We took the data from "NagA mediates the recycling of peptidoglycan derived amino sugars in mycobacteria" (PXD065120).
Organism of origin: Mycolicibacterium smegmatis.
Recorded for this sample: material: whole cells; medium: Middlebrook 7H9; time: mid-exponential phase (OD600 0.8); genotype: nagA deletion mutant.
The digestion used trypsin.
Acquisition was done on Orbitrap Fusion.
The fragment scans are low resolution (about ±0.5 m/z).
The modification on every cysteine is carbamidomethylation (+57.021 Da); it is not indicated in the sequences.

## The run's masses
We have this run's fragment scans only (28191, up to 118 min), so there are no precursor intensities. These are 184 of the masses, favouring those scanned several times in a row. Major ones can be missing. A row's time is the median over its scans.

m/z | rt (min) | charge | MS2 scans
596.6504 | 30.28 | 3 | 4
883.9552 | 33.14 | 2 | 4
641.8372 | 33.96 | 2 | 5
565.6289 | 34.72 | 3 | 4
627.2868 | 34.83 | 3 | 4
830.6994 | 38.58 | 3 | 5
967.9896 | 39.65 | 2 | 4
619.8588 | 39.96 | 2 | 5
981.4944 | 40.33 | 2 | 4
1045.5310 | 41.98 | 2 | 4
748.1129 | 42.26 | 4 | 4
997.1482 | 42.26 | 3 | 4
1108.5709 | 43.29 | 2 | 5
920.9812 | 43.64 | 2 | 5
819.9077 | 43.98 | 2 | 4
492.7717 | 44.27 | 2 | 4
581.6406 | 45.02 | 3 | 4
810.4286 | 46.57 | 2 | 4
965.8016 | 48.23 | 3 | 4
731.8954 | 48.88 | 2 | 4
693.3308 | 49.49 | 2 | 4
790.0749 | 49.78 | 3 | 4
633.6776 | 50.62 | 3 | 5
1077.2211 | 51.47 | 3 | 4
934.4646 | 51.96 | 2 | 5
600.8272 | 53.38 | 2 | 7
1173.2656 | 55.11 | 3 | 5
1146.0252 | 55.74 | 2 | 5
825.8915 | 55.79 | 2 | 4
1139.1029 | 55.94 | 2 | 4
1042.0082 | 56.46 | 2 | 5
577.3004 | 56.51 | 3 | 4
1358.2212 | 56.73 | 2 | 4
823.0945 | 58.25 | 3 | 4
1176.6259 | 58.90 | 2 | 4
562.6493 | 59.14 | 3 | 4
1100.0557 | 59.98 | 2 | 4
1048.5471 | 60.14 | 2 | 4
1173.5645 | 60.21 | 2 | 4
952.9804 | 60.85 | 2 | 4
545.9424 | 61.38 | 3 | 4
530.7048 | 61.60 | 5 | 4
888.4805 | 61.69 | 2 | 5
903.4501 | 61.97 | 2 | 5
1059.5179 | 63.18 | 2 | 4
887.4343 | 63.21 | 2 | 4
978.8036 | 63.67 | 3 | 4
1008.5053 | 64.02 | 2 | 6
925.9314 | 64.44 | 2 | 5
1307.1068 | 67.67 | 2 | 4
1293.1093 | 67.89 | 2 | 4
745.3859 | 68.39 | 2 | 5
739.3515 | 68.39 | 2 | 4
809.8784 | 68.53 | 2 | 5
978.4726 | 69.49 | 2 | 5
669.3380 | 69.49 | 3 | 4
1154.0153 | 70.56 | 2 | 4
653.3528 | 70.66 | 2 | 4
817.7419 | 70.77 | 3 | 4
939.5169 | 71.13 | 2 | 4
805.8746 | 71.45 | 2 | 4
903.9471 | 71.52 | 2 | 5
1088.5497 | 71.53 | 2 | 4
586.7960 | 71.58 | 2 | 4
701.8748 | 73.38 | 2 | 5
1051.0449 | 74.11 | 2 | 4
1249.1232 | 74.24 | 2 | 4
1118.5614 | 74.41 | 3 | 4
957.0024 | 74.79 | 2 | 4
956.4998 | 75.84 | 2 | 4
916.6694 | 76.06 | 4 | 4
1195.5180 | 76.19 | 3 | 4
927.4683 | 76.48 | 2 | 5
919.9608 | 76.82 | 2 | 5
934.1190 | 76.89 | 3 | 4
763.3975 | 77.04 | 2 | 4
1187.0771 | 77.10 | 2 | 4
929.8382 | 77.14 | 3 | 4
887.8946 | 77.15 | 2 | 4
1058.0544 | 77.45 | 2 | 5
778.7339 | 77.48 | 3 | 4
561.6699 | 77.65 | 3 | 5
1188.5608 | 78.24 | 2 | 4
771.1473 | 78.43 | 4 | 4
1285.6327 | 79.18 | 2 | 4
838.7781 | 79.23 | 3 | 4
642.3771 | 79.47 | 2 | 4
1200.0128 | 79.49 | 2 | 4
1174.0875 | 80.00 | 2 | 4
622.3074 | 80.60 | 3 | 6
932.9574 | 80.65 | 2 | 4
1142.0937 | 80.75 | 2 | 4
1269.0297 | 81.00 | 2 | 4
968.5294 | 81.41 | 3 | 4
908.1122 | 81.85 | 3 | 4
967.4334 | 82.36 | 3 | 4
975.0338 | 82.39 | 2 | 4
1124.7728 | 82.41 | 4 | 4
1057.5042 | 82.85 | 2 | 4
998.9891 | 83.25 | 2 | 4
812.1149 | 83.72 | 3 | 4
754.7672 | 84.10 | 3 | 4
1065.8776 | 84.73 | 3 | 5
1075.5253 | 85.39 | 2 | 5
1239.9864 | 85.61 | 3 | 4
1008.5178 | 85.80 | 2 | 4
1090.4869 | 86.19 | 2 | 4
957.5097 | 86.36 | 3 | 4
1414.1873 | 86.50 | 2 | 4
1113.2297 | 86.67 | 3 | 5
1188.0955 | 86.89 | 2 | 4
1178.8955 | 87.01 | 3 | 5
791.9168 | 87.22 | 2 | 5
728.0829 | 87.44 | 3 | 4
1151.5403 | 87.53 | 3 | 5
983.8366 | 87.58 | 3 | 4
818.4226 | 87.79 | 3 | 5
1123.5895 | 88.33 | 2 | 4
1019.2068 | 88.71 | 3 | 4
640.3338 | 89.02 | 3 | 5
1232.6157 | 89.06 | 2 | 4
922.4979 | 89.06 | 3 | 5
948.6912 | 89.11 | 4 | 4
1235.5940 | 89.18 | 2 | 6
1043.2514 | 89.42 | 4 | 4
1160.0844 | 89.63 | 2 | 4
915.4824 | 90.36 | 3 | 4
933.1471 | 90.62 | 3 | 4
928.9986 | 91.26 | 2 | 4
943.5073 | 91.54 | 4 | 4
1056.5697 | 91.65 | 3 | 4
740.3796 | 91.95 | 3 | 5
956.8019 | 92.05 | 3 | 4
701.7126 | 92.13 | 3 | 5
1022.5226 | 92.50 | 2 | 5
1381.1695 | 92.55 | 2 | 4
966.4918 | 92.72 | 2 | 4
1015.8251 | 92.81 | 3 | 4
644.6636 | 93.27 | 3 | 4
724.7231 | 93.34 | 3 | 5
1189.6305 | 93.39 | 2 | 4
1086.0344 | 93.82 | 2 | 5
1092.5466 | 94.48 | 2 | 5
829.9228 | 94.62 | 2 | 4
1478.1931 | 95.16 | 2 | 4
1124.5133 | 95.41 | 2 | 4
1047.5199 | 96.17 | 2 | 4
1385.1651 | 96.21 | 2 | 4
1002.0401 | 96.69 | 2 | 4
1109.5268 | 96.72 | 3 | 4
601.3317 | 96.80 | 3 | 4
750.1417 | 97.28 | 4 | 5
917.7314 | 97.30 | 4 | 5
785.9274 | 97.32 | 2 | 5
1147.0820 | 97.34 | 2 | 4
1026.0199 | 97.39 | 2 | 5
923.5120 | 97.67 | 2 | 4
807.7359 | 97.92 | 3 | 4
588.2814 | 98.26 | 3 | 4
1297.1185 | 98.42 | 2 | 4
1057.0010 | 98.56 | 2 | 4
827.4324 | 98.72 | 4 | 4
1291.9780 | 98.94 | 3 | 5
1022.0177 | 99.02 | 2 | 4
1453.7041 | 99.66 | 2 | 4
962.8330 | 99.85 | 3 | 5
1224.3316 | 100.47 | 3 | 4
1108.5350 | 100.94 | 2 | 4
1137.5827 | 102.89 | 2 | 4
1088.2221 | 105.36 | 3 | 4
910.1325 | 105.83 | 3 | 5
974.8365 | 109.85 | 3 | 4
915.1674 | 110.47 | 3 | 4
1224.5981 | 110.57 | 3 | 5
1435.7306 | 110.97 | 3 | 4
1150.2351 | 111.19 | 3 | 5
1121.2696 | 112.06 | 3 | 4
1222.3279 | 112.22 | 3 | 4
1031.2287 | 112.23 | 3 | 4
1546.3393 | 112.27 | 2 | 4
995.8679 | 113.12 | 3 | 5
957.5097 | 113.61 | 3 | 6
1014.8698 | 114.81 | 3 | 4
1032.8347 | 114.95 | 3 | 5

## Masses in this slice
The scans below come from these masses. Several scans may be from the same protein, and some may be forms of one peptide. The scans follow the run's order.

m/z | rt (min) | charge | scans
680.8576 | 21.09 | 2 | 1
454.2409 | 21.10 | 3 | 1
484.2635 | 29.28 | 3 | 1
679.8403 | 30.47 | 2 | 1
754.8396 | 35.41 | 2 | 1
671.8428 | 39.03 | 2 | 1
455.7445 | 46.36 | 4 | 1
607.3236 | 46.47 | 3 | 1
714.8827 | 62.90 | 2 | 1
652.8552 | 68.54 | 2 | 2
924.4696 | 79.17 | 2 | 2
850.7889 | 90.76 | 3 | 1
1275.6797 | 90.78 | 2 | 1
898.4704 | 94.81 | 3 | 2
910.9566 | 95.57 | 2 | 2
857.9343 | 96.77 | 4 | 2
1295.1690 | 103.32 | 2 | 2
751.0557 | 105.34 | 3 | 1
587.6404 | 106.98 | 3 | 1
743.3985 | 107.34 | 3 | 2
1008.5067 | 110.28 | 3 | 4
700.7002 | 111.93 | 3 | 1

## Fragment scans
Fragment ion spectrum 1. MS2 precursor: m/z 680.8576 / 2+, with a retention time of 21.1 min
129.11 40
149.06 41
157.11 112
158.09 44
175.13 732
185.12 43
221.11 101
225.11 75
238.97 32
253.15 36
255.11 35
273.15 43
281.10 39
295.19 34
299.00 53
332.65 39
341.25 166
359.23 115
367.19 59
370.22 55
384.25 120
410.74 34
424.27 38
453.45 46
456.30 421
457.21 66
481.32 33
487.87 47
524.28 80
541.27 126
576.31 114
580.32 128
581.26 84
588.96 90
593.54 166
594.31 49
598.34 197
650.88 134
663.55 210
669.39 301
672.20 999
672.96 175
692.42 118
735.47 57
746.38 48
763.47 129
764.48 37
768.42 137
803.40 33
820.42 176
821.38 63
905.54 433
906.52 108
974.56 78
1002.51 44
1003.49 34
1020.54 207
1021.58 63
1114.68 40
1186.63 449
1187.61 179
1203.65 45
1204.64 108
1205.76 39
Fragment matches:
- y1 +R, 175.13
- y5, 541.27
- y6 +G, 598.34
- y7 +A, 669.39
- y8 +V, 768.42
- y9 +H, 905.54
- y9++, 453.45
- y10 +D, 1020.54
- y11++ +R, 588.96
- b2 +AL, 185.12
- b3 +R, 341.25
- b4 +D, 456.30
- b6 +HV, 692.42
- b7 +A, 763.47
- b8 +G, 820.42
- b10 +PG, 974.56
- b12 +PD, 1186.63
- y2-NH3, 273.15
- y3-NH3, 370.22
- y5-NH3, 524.28
- y6-H2O, 580.32
- y10-H2O, 1002.51
- b5-NH3, 576.31
- b7-NH3, 746.38
- b8-NH3, 803.40
- a7, 735.47
- y1-H2O or a2, 157.11
- precursor-H2O++, 672.20
- b4 isotope, 457.21
- b7 isotope, 764.48
- b8 isotope, 821.38
- y9 isotope, 906.52
- y10 isotope, 1021.58
- b12 isotope, 1187.61
Peptide call: ALRDHVAGPGPDR (prob. 0.99)
Source protein: Histidine ammonia-lyase (hutH, A0QRN7)

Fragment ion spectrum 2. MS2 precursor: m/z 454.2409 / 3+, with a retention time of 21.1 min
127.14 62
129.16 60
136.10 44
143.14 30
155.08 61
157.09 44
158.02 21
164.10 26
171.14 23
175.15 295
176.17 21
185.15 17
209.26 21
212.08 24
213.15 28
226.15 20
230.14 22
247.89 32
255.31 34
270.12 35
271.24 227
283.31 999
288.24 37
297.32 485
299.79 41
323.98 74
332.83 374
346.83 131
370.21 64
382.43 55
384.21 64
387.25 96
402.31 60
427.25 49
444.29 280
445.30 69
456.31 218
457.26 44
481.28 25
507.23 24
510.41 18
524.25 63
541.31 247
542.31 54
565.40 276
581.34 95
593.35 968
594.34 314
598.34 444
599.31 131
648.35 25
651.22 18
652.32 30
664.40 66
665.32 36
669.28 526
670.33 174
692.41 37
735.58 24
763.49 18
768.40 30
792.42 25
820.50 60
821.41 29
Same neutral mass as scan 1, at another charge and at about the same time. Recurring here: that scan's b6, b7, b8, y1, y5, y6, y7 and y8.
Fragment matches:
- y1 +R, 175.15
- y3 +PD, 387.25
- y4 +G, 444.29
- y5 +P, 541.31
- y5++, 271.24
- y6 +G, 598.34
- y6++, 299.79
- y7 +A, 669.28
- y8 +V, 768.40
- b2 +AL, 185.15
- b4 +RD, 456.31
- b5 +H, 593.35
- b5++, 297.32
- b6 +V, 692.41
- b6++, 346.83
- b7 +A, 763.49
- b7++, 382.43
- b8 +G, 820.50
- y3-NH3, 370.21
- y4-NH3, 427.25
- y5-NH3, 524.25
- y6-NH3, 581.34
- a5, 565.40
- y4 isotope, 445.30
- b4 isotope, 457.26
- y5 isotope, 542.31
- b5 isotope, 594.34
- y6 isotope, 599.31
- y7 isotope, 670.33
- b8 isotope, 821.41
Peptide call: ALRDHVAGPGPDR (prob. 0.99)
Source protein: Histidine ammonia-lyase (hutH, A0QRN7)

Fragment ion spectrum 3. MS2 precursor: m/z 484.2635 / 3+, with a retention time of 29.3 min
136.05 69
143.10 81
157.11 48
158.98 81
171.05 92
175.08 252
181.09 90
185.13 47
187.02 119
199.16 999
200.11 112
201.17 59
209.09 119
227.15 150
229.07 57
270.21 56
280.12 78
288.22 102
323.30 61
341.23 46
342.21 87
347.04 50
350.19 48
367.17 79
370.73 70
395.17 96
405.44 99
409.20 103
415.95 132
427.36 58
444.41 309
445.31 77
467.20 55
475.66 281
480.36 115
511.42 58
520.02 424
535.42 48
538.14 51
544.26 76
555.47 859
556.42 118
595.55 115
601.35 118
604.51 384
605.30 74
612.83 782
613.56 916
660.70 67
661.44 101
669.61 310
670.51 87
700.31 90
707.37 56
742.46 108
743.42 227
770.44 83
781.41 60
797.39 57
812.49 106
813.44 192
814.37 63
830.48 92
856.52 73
Fragment matches:
- y1 +R, 175.08
- y2 +L, 288.22
- y3 +R, 444.41
- y4++ +D, 280.12
- y7 +AEA, 830.48
- y7++, 415.95
- y9++ +AH, 520.02
- y10++ +A, 555.47
- y11++ +D, 612.83
- y11+++, 409.20
- y12++ +I, 669.61
- b2 +LI, 227.15
- b3 +D, 342.21
- y1-H2O, 157.11
- y2-H2O, 270.21
- y3-NH3, 427.36
- y7-NH3, 813.44
- b2-H2O, 209.09
- b4-H2O, 395.17
- a2, 199.16
- y3 isotope, 445.31
- y7-NH3 isotope, 814.37
Peptide call: LIDAAHAEADRLR (prob. 0.99)
Source protein: Cell division initiation protein (MSMEG_2416, A0QV18)

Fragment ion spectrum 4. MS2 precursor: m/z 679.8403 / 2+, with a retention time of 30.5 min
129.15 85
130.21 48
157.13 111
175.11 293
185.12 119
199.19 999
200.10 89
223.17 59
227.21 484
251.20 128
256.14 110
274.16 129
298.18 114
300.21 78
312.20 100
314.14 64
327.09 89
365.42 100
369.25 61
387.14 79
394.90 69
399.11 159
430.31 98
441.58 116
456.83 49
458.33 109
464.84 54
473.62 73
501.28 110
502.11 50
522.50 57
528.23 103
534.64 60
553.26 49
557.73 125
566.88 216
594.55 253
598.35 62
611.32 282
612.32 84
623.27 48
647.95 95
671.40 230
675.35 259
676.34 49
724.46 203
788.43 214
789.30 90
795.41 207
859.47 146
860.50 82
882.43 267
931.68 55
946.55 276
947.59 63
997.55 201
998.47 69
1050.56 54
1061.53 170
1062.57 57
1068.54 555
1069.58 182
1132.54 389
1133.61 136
Fragment matches:
- y1 +R, 175.11
- y2 +H, 312.20
- y3 +S, 399.11
- y4 +E, 528.23
- y5 +M[Oxidation], 675.35
- y6 +I, 788.43
- y6++, 394.90
- y7 +A, 859.47
- y7++, 430.31
- y8 +S, 946.55
- y9 +D, 1061.53
- y10 +A, 1132.54
- y10++, 566.88
- y11++ +L, 623.27
- b2 +LL, 227.21
- b3 +A, 298.18
- y1-H2O, 157.13
- y8-H2O++, 464.84
- b6-H2O, 553.26
- a2, 199.19
- y5 isotope, 676.34
- y6 isotope, 789.30
- y7 isotope, 860.50
- y8 isotope, 947.59
- y9 isotope, 1062.57
- y10 isotope, 1133.61
Peptide call: LLADSAIM[Oxidation]ESHR (prob. 0.99)
Source protein: Histidine ammonia-lyase (hutH, A0QRN7)

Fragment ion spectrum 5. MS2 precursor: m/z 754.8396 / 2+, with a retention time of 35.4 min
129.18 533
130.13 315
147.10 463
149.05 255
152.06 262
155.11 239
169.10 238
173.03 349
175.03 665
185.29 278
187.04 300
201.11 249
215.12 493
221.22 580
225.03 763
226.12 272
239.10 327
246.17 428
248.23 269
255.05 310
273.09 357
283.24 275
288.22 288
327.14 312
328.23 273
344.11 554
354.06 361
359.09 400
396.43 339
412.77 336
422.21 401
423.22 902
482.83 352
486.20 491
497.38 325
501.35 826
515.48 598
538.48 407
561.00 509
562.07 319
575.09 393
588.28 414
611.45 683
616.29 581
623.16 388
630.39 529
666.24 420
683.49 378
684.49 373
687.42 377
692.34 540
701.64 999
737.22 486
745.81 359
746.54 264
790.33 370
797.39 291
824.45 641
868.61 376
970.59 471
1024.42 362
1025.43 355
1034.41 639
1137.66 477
Fragment matches:
- y1 +R, 175.03
- y2 +A, 246.17
- y3 +I, 359.09
- y5 +SD, 561.00
- y7 +TQ, 790.33
- y9 +PM[Oxidation], 1034.41
- b2 +VD, 215.12
- b3 +E, 344.11
- a2, 187.04
- precursor-H2O++, 745.81
Peptide call: VDEMPM[Oxidation]TQSDIAR (prob. 0.95)
Source protein: Adenylosuccinate synthetase (purA, A0QQH7)

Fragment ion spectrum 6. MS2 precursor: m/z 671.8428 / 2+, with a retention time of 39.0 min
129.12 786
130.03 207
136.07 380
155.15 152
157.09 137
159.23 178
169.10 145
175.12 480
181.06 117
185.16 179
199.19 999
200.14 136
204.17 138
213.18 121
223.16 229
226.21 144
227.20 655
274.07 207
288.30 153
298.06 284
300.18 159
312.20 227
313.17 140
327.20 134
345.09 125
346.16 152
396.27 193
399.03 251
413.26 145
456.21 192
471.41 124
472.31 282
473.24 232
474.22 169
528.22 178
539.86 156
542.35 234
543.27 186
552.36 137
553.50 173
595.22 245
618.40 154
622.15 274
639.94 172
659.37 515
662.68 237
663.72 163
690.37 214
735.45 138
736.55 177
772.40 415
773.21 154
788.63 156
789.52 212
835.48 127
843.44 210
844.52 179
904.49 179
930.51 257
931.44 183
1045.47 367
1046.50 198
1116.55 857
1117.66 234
Compared with scan 4, the neutral mass is about 15.99 Da lighter. Recurring here: that scan's b2, y1, y2 and y4. Moved by the same mass: that scan's y5 to 659.37, y6 to 772.40, y7 to 843.44, y8 to 930.51, y9 to 1045.47.
Fragment matches:
- y1 +R, 175.12
- y2 +H, 312.20
- y4 +ES, 528.22
- y5 +M, 659.37
- y6 +I, 772.40
- y7 +A, 843.44
- y8 +S, 930.51
- y9 +D, 1045.47
- y10 +A, 1116.55
- b2 +LL, 227.20
- b4 +AD, 413.26
- y1-H2O, 157.09
- a2, 199.19
- a5, 472.31
- y6 isotope, 773.21
- y8 isotope, 931.44
- y9 isotope, 1046.50
- y10 isotope, 1117.66
Peptide call: LLADSAIMESHR (prob. 0.99)
Source protein: Histidine ammonia-lyase (hutH, A0QRN7)

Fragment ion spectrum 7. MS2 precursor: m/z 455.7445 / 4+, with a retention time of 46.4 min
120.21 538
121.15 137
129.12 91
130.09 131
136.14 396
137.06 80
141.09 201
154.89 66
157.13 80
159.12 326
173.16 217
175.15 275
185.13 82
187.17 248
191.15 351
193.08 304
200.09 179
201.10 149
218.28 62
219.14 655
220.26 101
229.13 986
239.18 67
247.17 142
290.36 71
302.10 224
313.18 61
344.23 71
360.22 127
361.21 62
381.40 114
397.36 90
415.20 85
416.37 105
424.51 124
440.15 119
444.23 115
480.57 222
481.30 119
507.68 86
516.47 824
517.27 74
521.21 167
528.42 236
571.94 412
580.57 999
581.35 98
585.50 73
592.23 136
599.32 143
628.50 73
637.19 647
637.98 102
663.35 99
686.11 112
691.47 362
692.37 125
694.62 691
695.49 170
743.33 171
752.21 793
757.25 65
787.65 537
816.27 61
Fragment matches:
- y1 +R, 175.15
- y3 +GQ, 360.22
- y6 +PHP, 691.47
- y7++ +R, 424.51
- y9++ +AL, 516.47
- y10++ +Q, 580.57
- y11++ +L, 637.19
- y12++ +D, 694.62
- y13++ +D, 752.21
- y14++ +A, 787.65
- b2 +VF, 247.17
- y1-H2O, 157.13
- y4-NH3, 440.15
- b4-H2O, 415.20
- a2, 219.14
- a3, 290.36
- y4++ or b2-H2O, 229.13
- imm(F), 120.21
- y6 isotope, 692.37
Peptide call: VFADDLQALRPHPGQR (prob. 0.99)
Source protein: Histidine ammonia-lyase (hutH, A0QRN7)

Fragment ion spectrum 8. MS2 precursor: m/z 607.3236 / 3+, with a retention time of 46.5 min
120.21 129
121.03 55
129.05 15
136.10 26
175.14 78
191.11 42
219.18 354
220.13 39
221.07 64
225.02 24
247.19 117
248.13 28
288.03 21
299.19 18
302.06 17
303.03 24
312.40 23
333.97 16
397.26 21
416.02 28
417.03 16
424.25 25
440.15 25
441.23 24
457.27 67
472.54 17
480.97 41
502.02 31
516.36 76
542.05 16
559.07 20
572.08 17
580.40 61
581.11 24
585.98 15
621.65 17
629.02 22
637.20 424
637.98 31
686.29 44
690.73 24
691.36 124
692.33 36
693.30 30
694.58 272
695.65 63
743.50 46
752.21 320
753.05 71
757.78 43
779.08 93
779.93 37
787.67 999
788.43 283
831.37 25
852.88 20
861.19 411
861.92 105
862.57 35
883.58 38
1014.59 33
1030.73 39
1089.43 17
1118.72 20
The same neutral mass as scan 7, at another charge and at about the same time. Shared peaks include scan 7's y6, y7++, y9++, y10++, y11++, y12++, y13++ and y14++.
Fragment matches:
- y1 +R, 175.14
- y4 +PGQ, 457.27
- y6 +PH, 691.36
- y7++ +R, 424.25
- y8++ +L, 480.97
- y9++ +A, 516.36
- y10++ +Q, 580.40
- y11++ +L, 637.20
- y12++ +D, 694.58
- y13++ +D, 752.21
- y14++ +A, 787.67
- y15++ +F, 861.19
- b2 +VF, 247.19
- a2, 219.18
- imm(F), 120.21
- y6 isotope, 692.33
Peptide call: VFADDLQALRPHPGQR (prob. 0.99)
Source protein: Histidine ammonia-lyase (hutH, A0QRN7)

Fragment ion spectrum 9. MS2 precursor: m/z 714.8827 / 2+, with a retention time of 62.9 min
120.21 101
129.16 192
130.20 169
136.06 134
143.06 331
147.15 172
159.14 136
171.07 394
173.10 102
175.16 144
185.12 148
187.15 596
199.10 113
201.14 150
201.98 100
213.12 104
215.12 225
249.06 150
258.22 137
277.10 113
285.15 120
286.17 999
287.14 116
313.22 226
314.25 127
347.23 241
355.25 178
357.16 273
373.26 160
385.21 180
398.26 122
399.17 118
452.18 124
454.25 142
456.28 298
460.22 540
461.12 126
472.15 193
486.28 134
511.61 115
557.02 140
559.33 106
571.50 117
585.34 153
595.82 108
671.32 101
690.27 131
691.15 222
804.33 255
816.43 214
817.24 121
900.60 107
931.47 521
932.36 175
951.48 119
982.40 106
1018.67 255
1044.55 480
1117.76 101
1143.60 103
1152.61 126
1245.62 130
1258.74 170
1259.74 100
Fragment matches:
- y1 +K, 147.15
- y3 +AE, 347.23
- y4 +L, 460.22
- y5 +V, 559.33
- y7 +EQ, 816.43
- y8 +D, 931.47
- y9 +L, 1044.55
- y10 +V, 1143.60
- y11 +D, 1258.74
- b2 +VA, 171.07
- b3 +D, 286.17
- b4 +V, 385.21
- y1-H2O, 129.16
- b9-H2O, 951.48
- a2, 143.06
- a4, 357.16
- a6, 585.34
- a3 or y2-H2O, 258.22
- y4 isotope, 461.12
- y7 isotope, 817.24
- y8 isotope, 932.36
- y11 isotope, 1259.74
Peptide call: VADVLDEQVLAEK (prob. 0.99)
Source protein: Adenylosuccinate synthetase (purA, A0QQH7)

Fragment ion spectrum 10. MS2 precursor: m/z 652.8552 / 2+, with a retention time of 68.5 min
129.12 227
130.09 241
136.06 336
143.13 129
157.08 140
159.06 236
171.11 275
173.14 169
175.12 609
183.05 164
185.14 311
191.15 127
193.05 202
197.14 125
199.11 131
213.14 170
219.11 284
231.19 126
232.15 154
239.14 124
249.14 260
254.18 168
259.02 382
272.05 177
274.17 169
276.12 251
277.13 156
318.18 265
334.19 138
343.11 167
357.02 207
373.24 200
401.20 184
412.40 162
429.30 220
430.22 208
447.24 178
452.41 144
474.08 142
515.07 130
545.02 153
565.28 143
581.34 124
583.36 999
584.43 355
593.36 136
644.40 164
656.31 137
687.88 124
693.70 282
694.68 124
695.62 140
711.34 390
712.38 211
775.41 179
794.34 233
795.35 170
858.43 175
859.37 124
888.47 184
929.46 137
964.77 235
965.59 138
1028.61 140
Fragment matches:
- y1 +R, 175.12
- y2 +V, 274.17
- y3 +V, 373.24
- y5 +PI, 583.36
- y6 +Q, 711.34
- y7 +M[Oxidation], 858.43
- y9 +GL, 1028.61
- y9++, 515.07
- b3 +EFG, 334.19
- b4 +L, 447.24
- y1-H2O, 157.08
- b2-H2O, 259.02
- b4-H2O, 429.30
- a2, 249.14
- y5 isotope, 584.43
- y6 isotope, 712.38
- y7 isotope, 859.37
Peptide call: EFGLM[Oxidation]QPIVVR (prob. 0.99)
Source protein: Chromosome-partitioning protein parB (parB, I7GC04)

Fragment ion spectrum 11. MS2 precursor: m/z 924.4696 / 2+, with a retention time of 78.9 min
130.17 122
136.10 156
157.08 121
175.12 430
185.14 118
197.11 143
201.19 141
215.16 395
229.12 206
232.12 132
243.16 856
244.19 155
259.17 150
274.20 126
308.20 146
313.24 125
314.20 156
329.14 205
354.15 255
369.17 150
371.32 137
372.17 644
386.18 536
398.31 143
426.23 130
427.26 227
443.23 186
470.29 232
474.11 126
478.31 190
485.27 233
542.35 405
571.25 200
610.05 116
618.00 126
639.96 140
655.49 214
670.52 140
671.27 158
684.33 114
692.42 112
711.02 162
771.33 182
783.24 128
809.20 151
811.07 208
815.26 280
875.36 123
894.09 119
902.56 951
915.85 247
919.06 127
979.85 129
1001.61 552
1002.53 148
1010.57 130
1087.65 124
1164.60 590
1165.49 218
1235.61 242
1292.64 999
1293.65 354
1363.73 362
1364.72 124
Fragment matches:
- y1 +R, 175.12
- y2 +G, 232.12
- y3 +P, 329.14
- y4 +G, 386.18
- y6 +GV, 542.35
- y7 +I, 655.49
- y9 +SC, 902.56
- y10 +V, 1001.61
- y11 +Y, 1164.60
- y12 +A, 1235.61
- y13 +G, 1292.64
- y14 +A, 1363.73
- b2 +LE, 243.16
- b3 +E, 372.17
- b7, 684.33
- y1-H2O, 157.08
- y4-NH3, 369.17
- b3-H2O, 354.15
- a2, 215.16
- b4 or y5, 485.27
- imm(Y), 136.10
- y10 isotope, 1002.53
- y11 isotope, 1165.49
- y13 isotope, 1293.65
- y14 isotope, 1364.72
Peptide call: LEELAGAYVSCIGVGPGR (prob. 0.99)
Source protein: Adenylosuccinate synthetase (purA, A0QQH7)

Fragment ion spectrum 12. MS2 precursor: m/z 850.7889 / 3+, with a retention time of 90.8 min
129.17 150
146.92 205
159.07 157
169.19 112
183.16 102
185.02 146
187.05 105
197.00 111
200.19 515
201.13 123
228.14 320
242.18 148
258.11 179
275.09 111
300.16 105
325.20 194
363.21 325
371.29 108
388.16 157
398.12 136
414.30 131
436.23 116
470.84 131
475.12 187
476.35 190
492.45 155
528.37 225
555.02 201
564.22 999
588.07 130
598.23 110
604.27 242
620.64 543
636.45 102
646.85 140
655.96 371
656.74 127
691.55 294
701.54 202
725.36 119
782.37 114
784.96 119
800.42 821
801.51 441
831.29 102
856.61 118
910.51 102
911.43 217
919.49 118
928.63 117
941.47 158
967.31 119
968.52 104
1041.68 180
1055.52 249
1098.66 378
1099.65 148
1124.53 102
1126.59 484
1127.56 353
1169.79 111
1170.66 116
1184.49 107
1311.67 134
Fragment matches:
- y1 +K, 146.92
- y3 +SE, 363.21
- y4 +L, 476.35
- y5 +Q, 604.27
- y7 +PV, 800.42
- y8 +Q, 928.63
- y9 +L, 1041.68
- y10 +G, 1098.66
- y11 +A, 1169.79
- y13 +AA, 1311.67
- b2 +DA, 187.05
- b10++, 470.84
- b11 +D, 1055.52
- b11++, 528.37
- b12 +A, 1126.59
- b12++, 564.22
- b13++ +L, 620.64
- b14++ +A, 655.96
- b15++ +A, 691.55
- y1-H2O, 129.17
- y2-H2O, 258.11
- y7-H2O, 782.37
- y8-H2O, 910.51
- y8-NH3, 911.43
- a2, 159.07
- y7 isotope, 801.51
- y10 isotope, 1099.65
- b12 isotope, 1127.56
Peptide call: DASGTLRPAADALAAAGLQPVQLSEK (prob. 0.99)
Source protein: Histidine ammonia-lyase (hutH, A0QRN7)

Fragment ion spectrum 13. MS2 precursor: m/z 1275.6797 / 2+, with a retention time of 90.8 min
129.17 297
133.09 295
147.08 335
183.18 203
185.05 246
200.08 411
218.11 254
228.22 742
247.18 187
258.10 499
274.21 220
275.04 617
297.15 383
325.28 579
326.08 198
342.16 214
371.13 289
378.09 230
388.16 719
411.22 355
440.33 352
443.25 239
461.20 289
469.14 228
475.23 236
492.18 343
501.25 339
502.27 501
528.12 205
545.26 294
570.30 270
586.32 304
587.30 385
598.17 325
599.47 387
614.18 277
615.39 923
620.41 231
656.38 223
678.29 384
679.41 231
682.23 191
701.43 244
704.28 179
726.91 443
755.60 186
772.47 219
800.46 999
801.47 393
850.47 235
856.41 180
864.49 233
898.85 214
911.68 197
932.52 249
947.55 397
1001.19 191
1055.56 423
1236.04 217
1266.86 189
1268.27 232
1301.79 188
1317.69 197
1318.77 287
The same neutral mass as scan 12, in a different charge state and at about the same time. Recurring here: scan 12's b11, b13++, y1 and y7.
Fragment matches:
- y1 +K, 147.08
- y7, 800.46
- b3 +DAS, 274.21
- b6 +GTL, 545.26
- b7 +R, 701.43
- b11, 1055.56
- b13++ +AL, 620.41
- b16++ +AAA, 726.91
- b17++ +G, 755.60
- y1-H2O, 129.17
- precursor-H2O++, 1266.86
- y7 isotope, 801.47
Peptide call: DASGTLRPAADALAAAGLQPVQLSEK (prob. 0.90)
Source protein: Histidine ammonia-lyase (hutH, A0QRN7)

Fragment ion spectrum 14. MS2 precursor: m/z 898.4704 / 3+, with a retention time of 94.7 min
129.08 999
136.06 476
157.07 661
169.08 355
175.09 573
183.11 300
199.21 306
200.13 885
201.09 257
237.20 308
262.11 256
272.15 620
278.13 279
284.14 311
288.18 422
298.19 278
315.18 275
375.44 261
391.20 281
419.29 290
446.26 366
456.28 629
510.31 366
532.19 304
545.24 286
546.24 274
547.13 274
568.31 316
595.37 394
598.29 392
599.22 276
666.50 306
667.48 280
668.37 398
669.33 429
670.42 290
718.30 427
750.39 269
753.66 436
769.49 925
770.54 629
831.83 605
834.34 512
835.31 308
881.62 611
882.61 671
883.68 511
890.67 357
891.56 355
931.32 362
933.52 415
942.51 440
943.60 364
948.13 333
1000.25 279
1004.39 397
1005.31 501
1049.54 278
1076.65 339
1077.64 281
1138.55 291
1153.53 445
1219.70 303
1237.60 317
Fragment matches:
- y2 +DK, 262.11
- y3 +I, 375.44
- y4 +A, 446.26
- y5 +V, 545.24
- y8 +PYH, 942.51
- y18++, 1004.39
- b2 +GV, 157.07
- b3 +D, 272.15
- b21+++, 750.39
- a2 or y1-H2O, 129.08
- imm(Y), 136.06
Peptide call: GVDTSNLLISADAHLLMPYHVAIDK (prob. 0.90)
Source protein: Adenylosuccinate synthetase (purA, A0QQH7)

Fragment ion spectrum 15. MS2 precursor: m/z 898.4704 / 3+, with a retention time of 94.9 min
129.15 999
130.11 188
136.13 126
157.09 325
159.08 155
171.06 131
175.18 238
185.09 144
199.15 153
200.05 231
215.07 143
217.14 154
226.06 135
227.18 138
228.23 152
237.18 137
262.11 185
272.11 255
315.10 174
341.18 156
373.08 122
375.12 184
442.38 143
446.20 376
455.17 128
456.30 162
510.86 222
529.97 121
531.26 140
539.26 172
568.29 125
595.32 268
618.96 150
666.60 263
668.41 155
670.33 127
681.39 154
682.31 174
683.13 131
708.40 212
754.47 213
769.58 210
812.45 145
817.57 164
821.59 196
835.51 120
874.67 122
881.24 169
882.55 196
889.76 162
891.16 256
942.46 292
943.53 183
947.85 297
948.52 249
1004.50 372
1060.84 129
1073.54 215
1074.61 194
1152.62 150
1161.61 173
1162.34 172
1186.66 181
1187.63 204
Same precursor as scan 14 and at about the same time. Recurring here: scan 14's b2, b3, y2, y3, y4, y8 and y18++.
Fragment matches:
- y2 +DK, 262.11
- y3 +I, 375.12
- y4 +A, 446.20
- y6 +HV, 682.31
- y8 +PY, 942.46
- y9 +M, 1073.54
- y16++, 891.16
- y18++ +LI, 1004.50
- y19++ +L, 1060.84
- y21++ +SN, 1161.61
- b2 +GV, 157.09
- b3 +D, 272.11
- b4 +T, 373.08
- b7-NH3, 670.33
- a2 or y1-H2O, 129.15
- b15++ or y13++, 754.47
- y10 or b12, 1186.66
- imm(Y), 136.13
- y8 isotope, 943.53
Peptide call: GVDTSNLLISADAHLLMPYHVAIDK (prob. 0.99)
Source protein: Adenylosuccinate synthetase (purA, A0QQH7)

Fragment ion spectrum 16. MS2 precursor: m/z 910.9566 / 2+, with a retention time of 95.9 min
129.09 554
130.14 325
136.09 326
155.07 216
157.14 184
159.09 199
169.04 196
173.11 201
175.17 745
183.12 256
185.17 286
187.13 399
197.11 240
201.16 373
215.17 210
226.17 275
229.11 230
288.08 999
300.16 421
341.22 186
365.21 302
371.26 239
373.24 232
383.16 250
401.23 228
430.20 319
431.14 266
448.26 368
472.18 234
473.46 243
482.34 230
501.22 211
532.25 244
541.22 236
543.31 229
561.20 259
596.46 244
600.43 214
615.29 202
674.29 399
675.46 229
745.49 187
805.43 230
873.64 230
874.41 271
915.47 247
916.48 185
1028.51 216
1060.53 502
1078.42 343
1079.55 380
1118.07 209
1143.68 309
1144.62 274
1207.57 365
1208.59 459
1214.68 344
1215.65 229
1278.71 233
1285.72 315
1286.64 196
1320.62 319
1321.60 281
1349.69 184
Fragment matches:
- y1 +R, 175.17
- y4 +GTD, 448.26
- y5 +L, 561.20
- y6 +L, 674.29
- y7 +A, 745.49
- y8 +E, 874.41
- y10 +SV, 1060.53
- y11 +M[Oxidation], 1207.57
- y12 +A, 1278.71
- y13 +A, 1349.69
- b2 +TA, 173.11
- b3 +D, 288.08
- b4 +I, 401.23
- b5 +A, 472.18
- y1-H2O, 157.14
- y4-H2O, 430.20
- b2-H2O, 155.07
- b4-H2O, 383.16
- a4 or y3-H2O, 373.24
- b6 or y5-H2O, 543.31
Peptide call: TADIAAAM[Oxidation]SVEALLGTDR (prob. 0.99)
Source protein: Histidine ammonia-lyase (hutH, A0QRN7)

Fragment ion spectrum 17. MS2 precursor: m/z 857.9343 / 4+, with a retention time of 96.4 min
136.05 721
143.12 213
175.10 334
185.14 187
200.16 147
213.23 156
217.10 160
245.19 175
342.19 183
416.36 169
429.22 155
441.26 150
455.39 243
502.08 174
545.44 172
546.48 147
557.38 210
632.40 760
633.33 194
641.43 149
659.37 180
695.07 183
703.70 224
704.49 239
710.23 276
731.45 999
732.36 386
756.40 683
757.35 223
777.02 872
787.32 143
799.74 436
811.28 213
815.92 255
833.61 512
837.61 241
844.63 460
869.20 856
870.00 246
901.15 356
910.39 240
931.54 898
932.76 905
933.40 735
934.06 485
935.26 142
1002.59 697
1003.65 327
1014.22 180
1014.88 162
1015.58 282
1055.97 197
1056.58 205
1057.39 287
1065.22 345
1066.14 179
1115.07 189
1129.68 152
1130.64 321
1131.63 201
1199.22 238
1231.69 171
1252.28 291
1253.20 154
Fragment matches:
- y1 +R, 175.10
- y3 +LK, 416.36
- y4 +E, 545.44
- y5 +S, 632.40
- y6 +V, 731.45
- y7 +I, 844.63
- y8 +S, 931.54
- y9 +A, 1002.59
- y9++, 502.08
- y10 +Q, 1130.64
- y11 +T, 1231.69
- y23++, 1252.28
- y18-H2O++, 1015.58
- a2, 143.12
- imm(Y), 136.05
- y5 isotope, 633.33
- y6 isotope, 732.36
- y9 isotope, 1003.65
- y10 isotope, 1131.63
Peptide call: GLPPFLADDPGVDSGHM[Oxidation]IAQYTQASIVSELKR (prob. 0.90)
Source protein: Histidine ammonia-lyase (hutH, A0QRN7)

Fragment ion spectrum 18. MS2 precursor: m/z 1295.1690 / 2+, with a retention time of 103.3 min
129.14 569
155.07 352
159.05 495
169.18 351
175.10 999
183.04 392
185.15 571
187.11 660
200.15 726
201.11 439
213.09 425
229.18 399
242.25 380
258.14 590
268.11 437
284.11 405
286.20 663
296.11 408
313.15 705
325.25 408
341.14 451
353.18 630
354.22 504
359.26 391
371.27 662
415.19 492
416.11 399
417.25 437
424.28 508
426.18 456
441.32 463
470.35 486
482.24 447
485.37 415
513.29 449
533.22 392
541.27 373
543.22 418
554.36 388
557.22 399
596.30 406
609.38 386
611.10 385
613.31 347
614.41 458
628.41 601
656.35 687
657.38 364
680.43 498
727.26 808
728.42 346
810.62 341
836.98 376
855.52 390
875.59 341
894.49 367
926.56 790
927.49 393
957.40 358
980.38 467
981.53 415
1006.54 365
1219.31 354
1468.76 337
Fragment matches:
- y1 +R, 175.10
- y10, 980.38
- b2 +DA, 187.11
- b3 +V, 286.20
- b4 +E, 415.19
- b5 +Q, 543.22
- b6 +L, 656.35
- b7 +A, 727.26
- b8 +Q, 855.52
- b9 +A, 926.56
- b3-H2O, 268.11
- b10-NH3, 1006.54
- a2, 159.05
- a3, 258.14
- b6 isotope, 657.38
- b7 isotope, 728.42
- b9 isotope, 927.49
Peptide call: DAVEQLAQAPVPAYGVSTGFGALATR (prob. 0.90)
Source protein: Histidine ammonia-lyase (hutH, A0QRN7)

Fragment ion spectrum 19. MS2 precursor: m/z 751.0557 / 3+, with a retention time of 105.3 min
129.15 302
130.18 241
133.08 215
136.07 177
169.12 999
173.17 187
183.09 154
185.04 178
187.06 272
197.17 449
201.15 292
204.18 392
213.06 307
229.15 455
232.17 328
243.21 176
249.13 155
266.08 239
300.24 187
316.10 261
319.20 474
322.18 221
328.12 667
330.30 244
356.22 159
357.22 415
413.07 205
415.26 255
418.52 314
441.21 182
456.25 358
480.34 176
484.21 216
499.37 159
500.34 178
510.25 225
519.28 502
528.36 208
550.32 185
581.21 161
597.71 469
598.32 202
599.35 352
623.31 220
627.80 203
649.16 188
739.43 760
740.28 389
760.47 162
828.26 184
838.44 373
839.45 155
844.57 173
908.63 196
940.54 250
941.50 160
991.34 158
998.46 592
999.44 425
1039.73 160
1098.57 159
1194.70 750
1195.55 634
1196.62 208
Fragment matches:
- y2 +GK, 204.18
- y3 +D, 319.20
- y5 +TV, 519.28
- y7 +GY, 739.43
- y8 +V, 838.44
- y9 +C, 998.46
- y11 +PV, 1194.70
- y11++, 597.71
- b2 +LD, 229.15
- b3 +V, 328.12
- b4 +L, 441.21
- b5 +S, 528.36
- y1-H2O, 129.15
- b5-H2O, 510.25
- b9-H2O, 940.54
- b17-H2O++, 908.63
- a2, 201.15
- a3, 300.24
- imm(Y), 136.07
- y7 isotope, 740.28
- b9-H2O isotope, 941.50
- y9 isotope, 999.44
- y11 isotope, 1195.55
Peptide call: LDVLSSLETVPVCVGYTVDGK (prob. 0.99)
Source protein: Adenylosuccinate synthetase (purA, A0QQH7)

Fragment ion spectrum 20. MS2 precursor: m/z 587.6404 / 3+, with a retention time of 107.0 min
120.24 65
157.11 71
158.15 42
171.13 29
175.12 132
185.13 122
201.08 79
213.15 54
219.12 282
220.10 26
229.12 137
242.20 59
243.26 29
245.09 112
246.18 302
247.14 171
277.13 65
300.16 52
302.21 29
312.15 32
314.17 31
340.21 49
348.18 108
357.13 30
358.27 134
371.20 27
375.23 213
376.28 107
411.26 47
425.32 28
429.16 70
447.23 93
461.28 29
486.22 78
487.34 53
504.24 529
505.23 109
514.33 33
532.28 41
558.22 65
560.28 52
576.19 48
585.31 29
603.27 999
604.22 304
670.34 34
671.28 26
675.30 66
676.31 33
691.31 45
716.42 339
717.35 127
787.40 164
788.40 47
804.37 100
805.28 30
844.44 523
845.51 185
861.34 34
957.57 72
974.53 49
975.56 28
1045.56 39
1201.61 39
Fragment matches:
- y1 +R, 175.12
- y2 +A, 246.18
- y3 +E, 375.23
- y4 +E, 504.24
- y5 +V, 603.27
- y5++, 302.21
- y6 +I, 716.42
- y7 +A, 787.40
- y8 +G, 844.44
- y9 +L, 957.57
- y11 +DE, 1201.61
- b4, 447.23
- b5 +L, 560.28
- b6 +D, 675.30
- b7 +E, 804.37
- b9 +LG, 974.53
- b10 +A, 1045.56
- y1-H2O, 157.11
- y3-H2O, 357.13
- y4-H2O, 486.22
- y5-H2O, 585.31
- b4-H2O, 429.16
- b10-H2O++, 514.33
- a2, 219.12
- a3, 348.18
- a5, 532.28
- b2-H2O or y2-NH3, 229.12
- b3-H2O or y3-NH3, 358.27
- y4 isotope, 505.23
- y5 isotope, 604.22
- b6 isotope, 676.31
- y6 isotope, 717.35
- y7 isotope, 788.40
- b7 isotope, 805.28
- y8 isotope, 845.51
- b9 isotope, 975.56
Peptide call: VFEALDELGAIVEEAR (prob. 0.99)
Source protein: Cell division initiation protein (MSMEG_2416, A0QV18)

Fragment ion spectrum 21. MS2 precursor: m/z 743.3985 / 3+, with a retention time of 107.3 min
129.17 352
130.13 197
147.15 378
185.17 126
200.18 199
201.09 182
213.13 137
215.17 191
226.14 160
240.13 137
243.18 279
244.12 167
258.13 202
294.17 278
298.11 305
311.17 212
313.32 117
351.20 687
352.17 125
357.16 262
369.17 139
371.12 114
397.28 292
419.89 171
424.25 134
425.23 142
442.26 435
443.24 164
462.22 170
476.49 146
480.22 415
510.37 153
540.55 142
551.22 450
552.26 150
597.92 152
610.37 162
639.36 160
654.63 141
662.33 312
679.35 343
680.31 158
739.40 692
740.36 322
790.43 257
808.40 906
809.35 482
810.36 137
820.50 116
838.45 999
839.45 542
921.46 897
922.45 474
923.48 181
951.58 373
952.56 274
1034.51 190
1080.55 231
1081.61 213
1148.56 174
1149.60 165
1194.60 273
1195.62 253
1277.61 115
Fragment matches:
- y1 +K, 147.15
- y2 +F, 294.17
- y3 +G, 351.20
- y4 +E, 480.22
- y5 +A, 551.22
- y6 +Q, 679.35
- y7 +E, 808.40
- y8 +L, 921.46
- y9 +L, 1034.51
- y10 +N, 1148.56
- y11 +E, 1277.61
- y11++, 639.36
- b2 +KA, 200.18
- b3 +L, 313.32
- b4 +E, 442.26
- b6 +PA, 610.37
- b7 +E, 739.40
- b8 +V, 838.45
- b8++, 419.89
- b9 +L, 951.58
- b9++, 476.49
- b10 +E, 1080.55
- b11 +N, 1194.60
- b11++, 597.92
- b12++ +L, 654.63
- y1-H2O, 129.17
- y4-H2O, 462.22
- y6-NH3, 662.33
- y7-H2O, 790.43
- b4-H2O, 424.25
- b4-NH3, 425.23
- b8-H2O, 820.50
- y3 isotope, 352.17
- b4 isotope, 443.24
- y5 isotope, 552.26
- y6 isotope, 680.31
- b7 isotope, 740.36
- y7 isotope, 809.35
- y8 isotope, 922.45
- b9 isotope, 952.56
- b11 isotope, 1195.62
Peptide call: KALEPAEVLENLLEQAEGFK (prob. 0.99)
Source protein: Adenylosuccinate synthetase (purA, A0QQH7)

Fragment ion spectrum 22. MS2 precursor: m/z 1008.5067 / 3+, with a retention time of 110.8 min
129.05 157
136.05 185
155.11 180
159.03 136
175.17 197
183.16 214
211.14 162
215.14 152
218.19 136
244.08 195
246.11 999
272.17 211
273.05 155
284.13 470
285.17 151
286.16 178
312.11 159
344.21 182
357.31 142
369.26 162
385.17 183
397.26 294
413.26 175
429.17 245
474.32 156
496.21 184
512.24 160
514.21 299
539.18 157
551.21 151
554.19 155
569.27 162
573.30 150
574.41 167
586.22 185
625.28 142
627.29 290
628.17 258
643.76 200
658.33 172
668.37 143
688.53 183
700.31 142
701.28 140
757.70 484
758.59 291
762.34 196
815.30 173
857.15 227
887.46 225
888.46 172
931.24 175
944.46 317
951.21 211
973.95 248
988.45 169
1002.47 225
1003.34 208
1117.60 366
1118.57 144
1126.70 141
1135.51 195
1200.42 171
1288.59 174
Fragment matches:
- y1 +R, 175.17
- y2 +A, 246.11
- y4 +LD, 474.32
- y5 +V, 573.30
- y8 +AQD, 887.46
- y9 +D, 1002.47
- y10 +D, 1117.60
- y14++, 757.70
- y21+++, 762.34
- b3 +GDV, 272.17
- b4 +L, 385.17
- b5 +E, 514.21
- b6 +L, 627.29
- b2-H2O, 155.11
- b5-H2O, 496.21
- a3, 244.08
- y10 isotope, 1118.57
Peptide call: GDVLELIDDIKDAIPGELDDAQDVLDAR (prob. 0.90)
Source protein: Cell division initiation protein (MSMEG_2416, A0QV18)

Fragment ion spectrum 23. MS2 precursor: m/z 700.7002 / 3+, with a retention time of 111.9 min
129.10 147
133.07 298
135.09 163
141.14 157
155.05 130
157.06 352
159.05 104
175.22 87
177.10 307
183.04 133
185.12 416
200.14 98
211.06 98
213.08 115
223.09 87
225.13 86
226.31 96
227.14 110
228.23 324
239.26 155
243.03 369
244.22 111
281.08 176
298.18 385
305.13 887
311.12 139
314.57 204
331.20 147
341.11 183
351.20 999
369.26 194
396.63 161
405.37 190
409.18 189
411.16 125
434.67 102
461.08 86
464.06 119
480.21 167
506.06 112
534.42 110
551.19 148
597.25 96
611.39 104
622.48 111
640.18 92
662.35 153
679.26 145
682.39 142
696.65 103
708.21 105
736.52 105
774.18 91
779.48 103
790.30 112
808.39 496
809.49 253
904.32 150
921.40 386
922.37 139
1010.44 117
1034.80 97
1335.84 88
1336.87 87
Relative to scan 21, this peptide measures about 128.09 Da lighter. The peaks in common include that scan's y3, y4, y5, y6, y7 and y8. Moved by the same mass: that scan's b3 to 185.12 (b2 here), b7 to 611.39 (b6 here).
Fragment matches:
- y3 +GFK, 351.20
- y4 +E, 480.21
- y5 +A, 551.19
- y6 +Q, 679.26
- y7 +E, 808.39
- y8 +L, 921.40
- b2 +AL, 185.12
- b4 +EP, 411.16
- b6 +AE, 611.39
- y1-H2O, 129.10
- y6-NH3, 662.35
- y13-H2O++, 736.52
- a2, 157.06
- a7, 682.39
- y7 isotope, 809.49
- y8 isotope, 922.37
Peptide call: ALEPAEVLENLLEQAEGFK (prob. 0.99)
Source protein: Adenylosuccinate synthetase (purA, A0QQH7)

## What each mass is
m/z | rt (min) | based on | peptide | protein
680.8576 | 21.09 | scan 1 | ALRDHVAGPGPDR | hutH
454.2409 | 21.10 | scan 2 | ALRDHVAGPGPDR | hutH
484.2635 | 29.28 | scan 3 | LIDAAHAEADRLR | Cell division initiation protein (A0QV18)
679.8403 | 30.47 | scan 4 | LLADSAIM[Oxidation]ESHR | hutH
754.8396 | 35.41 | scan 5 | VDEMPM[Oxidation]TQSDIAR | purA
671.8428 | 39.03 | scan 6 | LLADSAIMESHR | hutH
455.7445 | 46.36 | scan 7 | VFADDLQALRPHPGQR | hutH
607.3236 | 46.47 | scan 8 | VFADDLQALRPHPGQR | hutH
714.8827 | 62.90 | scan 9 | VADVLDEQVLAEK | purA
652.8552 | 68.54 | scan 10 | EFGLM[Oxidation]QPIVVR | parB
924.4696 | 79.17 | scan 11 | LEELAGAYVSCIGVGPGR | purA
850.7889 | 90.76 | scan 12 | DASGTLRPAADALAAAGLQPVQLSEK | hutH
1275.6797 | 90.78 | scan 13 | DASGTLRPAADALAAAGLQPVQLSEK | hutH
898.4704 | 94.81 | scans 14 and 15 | GVDTSNLLISADAHLLMPYHVAIDK | purA
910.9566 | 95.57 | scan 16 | TADIAAAM[Oxidation]SVEALLGTDR | hutH
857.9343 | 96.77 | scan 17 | GLPPFLADDPGVDSGHM[Oxidation]IAQYTQASIVSELKR | hutH
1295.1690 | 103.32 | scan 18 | DAVEQLAQAPVPAYGVSTGFGALATR | hutH
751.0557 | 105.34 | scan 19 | LDVLSSLETVPVCVGYTVDGK | purA
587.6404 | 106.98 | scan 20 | VFEALDELGAIVEEAR | Cell division initiation protein (A0QV18)
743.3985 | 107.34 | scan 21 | KALEPAEVLENLLEQAEGFK | purA
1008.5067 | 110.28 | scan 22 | GDVLELIDDIKDAIPGELDDAQDVLDAR | Cell division initiation protein (A0QV18)
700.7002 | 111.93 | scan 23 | ALEPAEVLENLLEQAEGFK | purA

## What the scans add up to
- Scans 1, 2, 4, 6, 7, 8, 12, 13, 16, 17 and 18: 7 peptides of Histidine ammonia-lyase (hutH, A0QRN7). These scans cover residues 43-68, 167-192, 221-254, 263-274, 371-402 and 472-484 of its 514 residues.
- Scans 3, 20 and 22: 3 peptides of Cell division initiation protein (MSMEG_2416, A0QV18). These scans cover residues 4-19, 32-59 and 189-201 of its 245 residues.
- Scans 5, 9, 11, 14, 15, 19, 21 and 23: 7 peptides of Adenylosuccinate synthetase (purA, A0QQH7). These scans cover residues 91-115, 148-160, 179-198, 332-352, 354-366 and 401-418 of its 431 residues.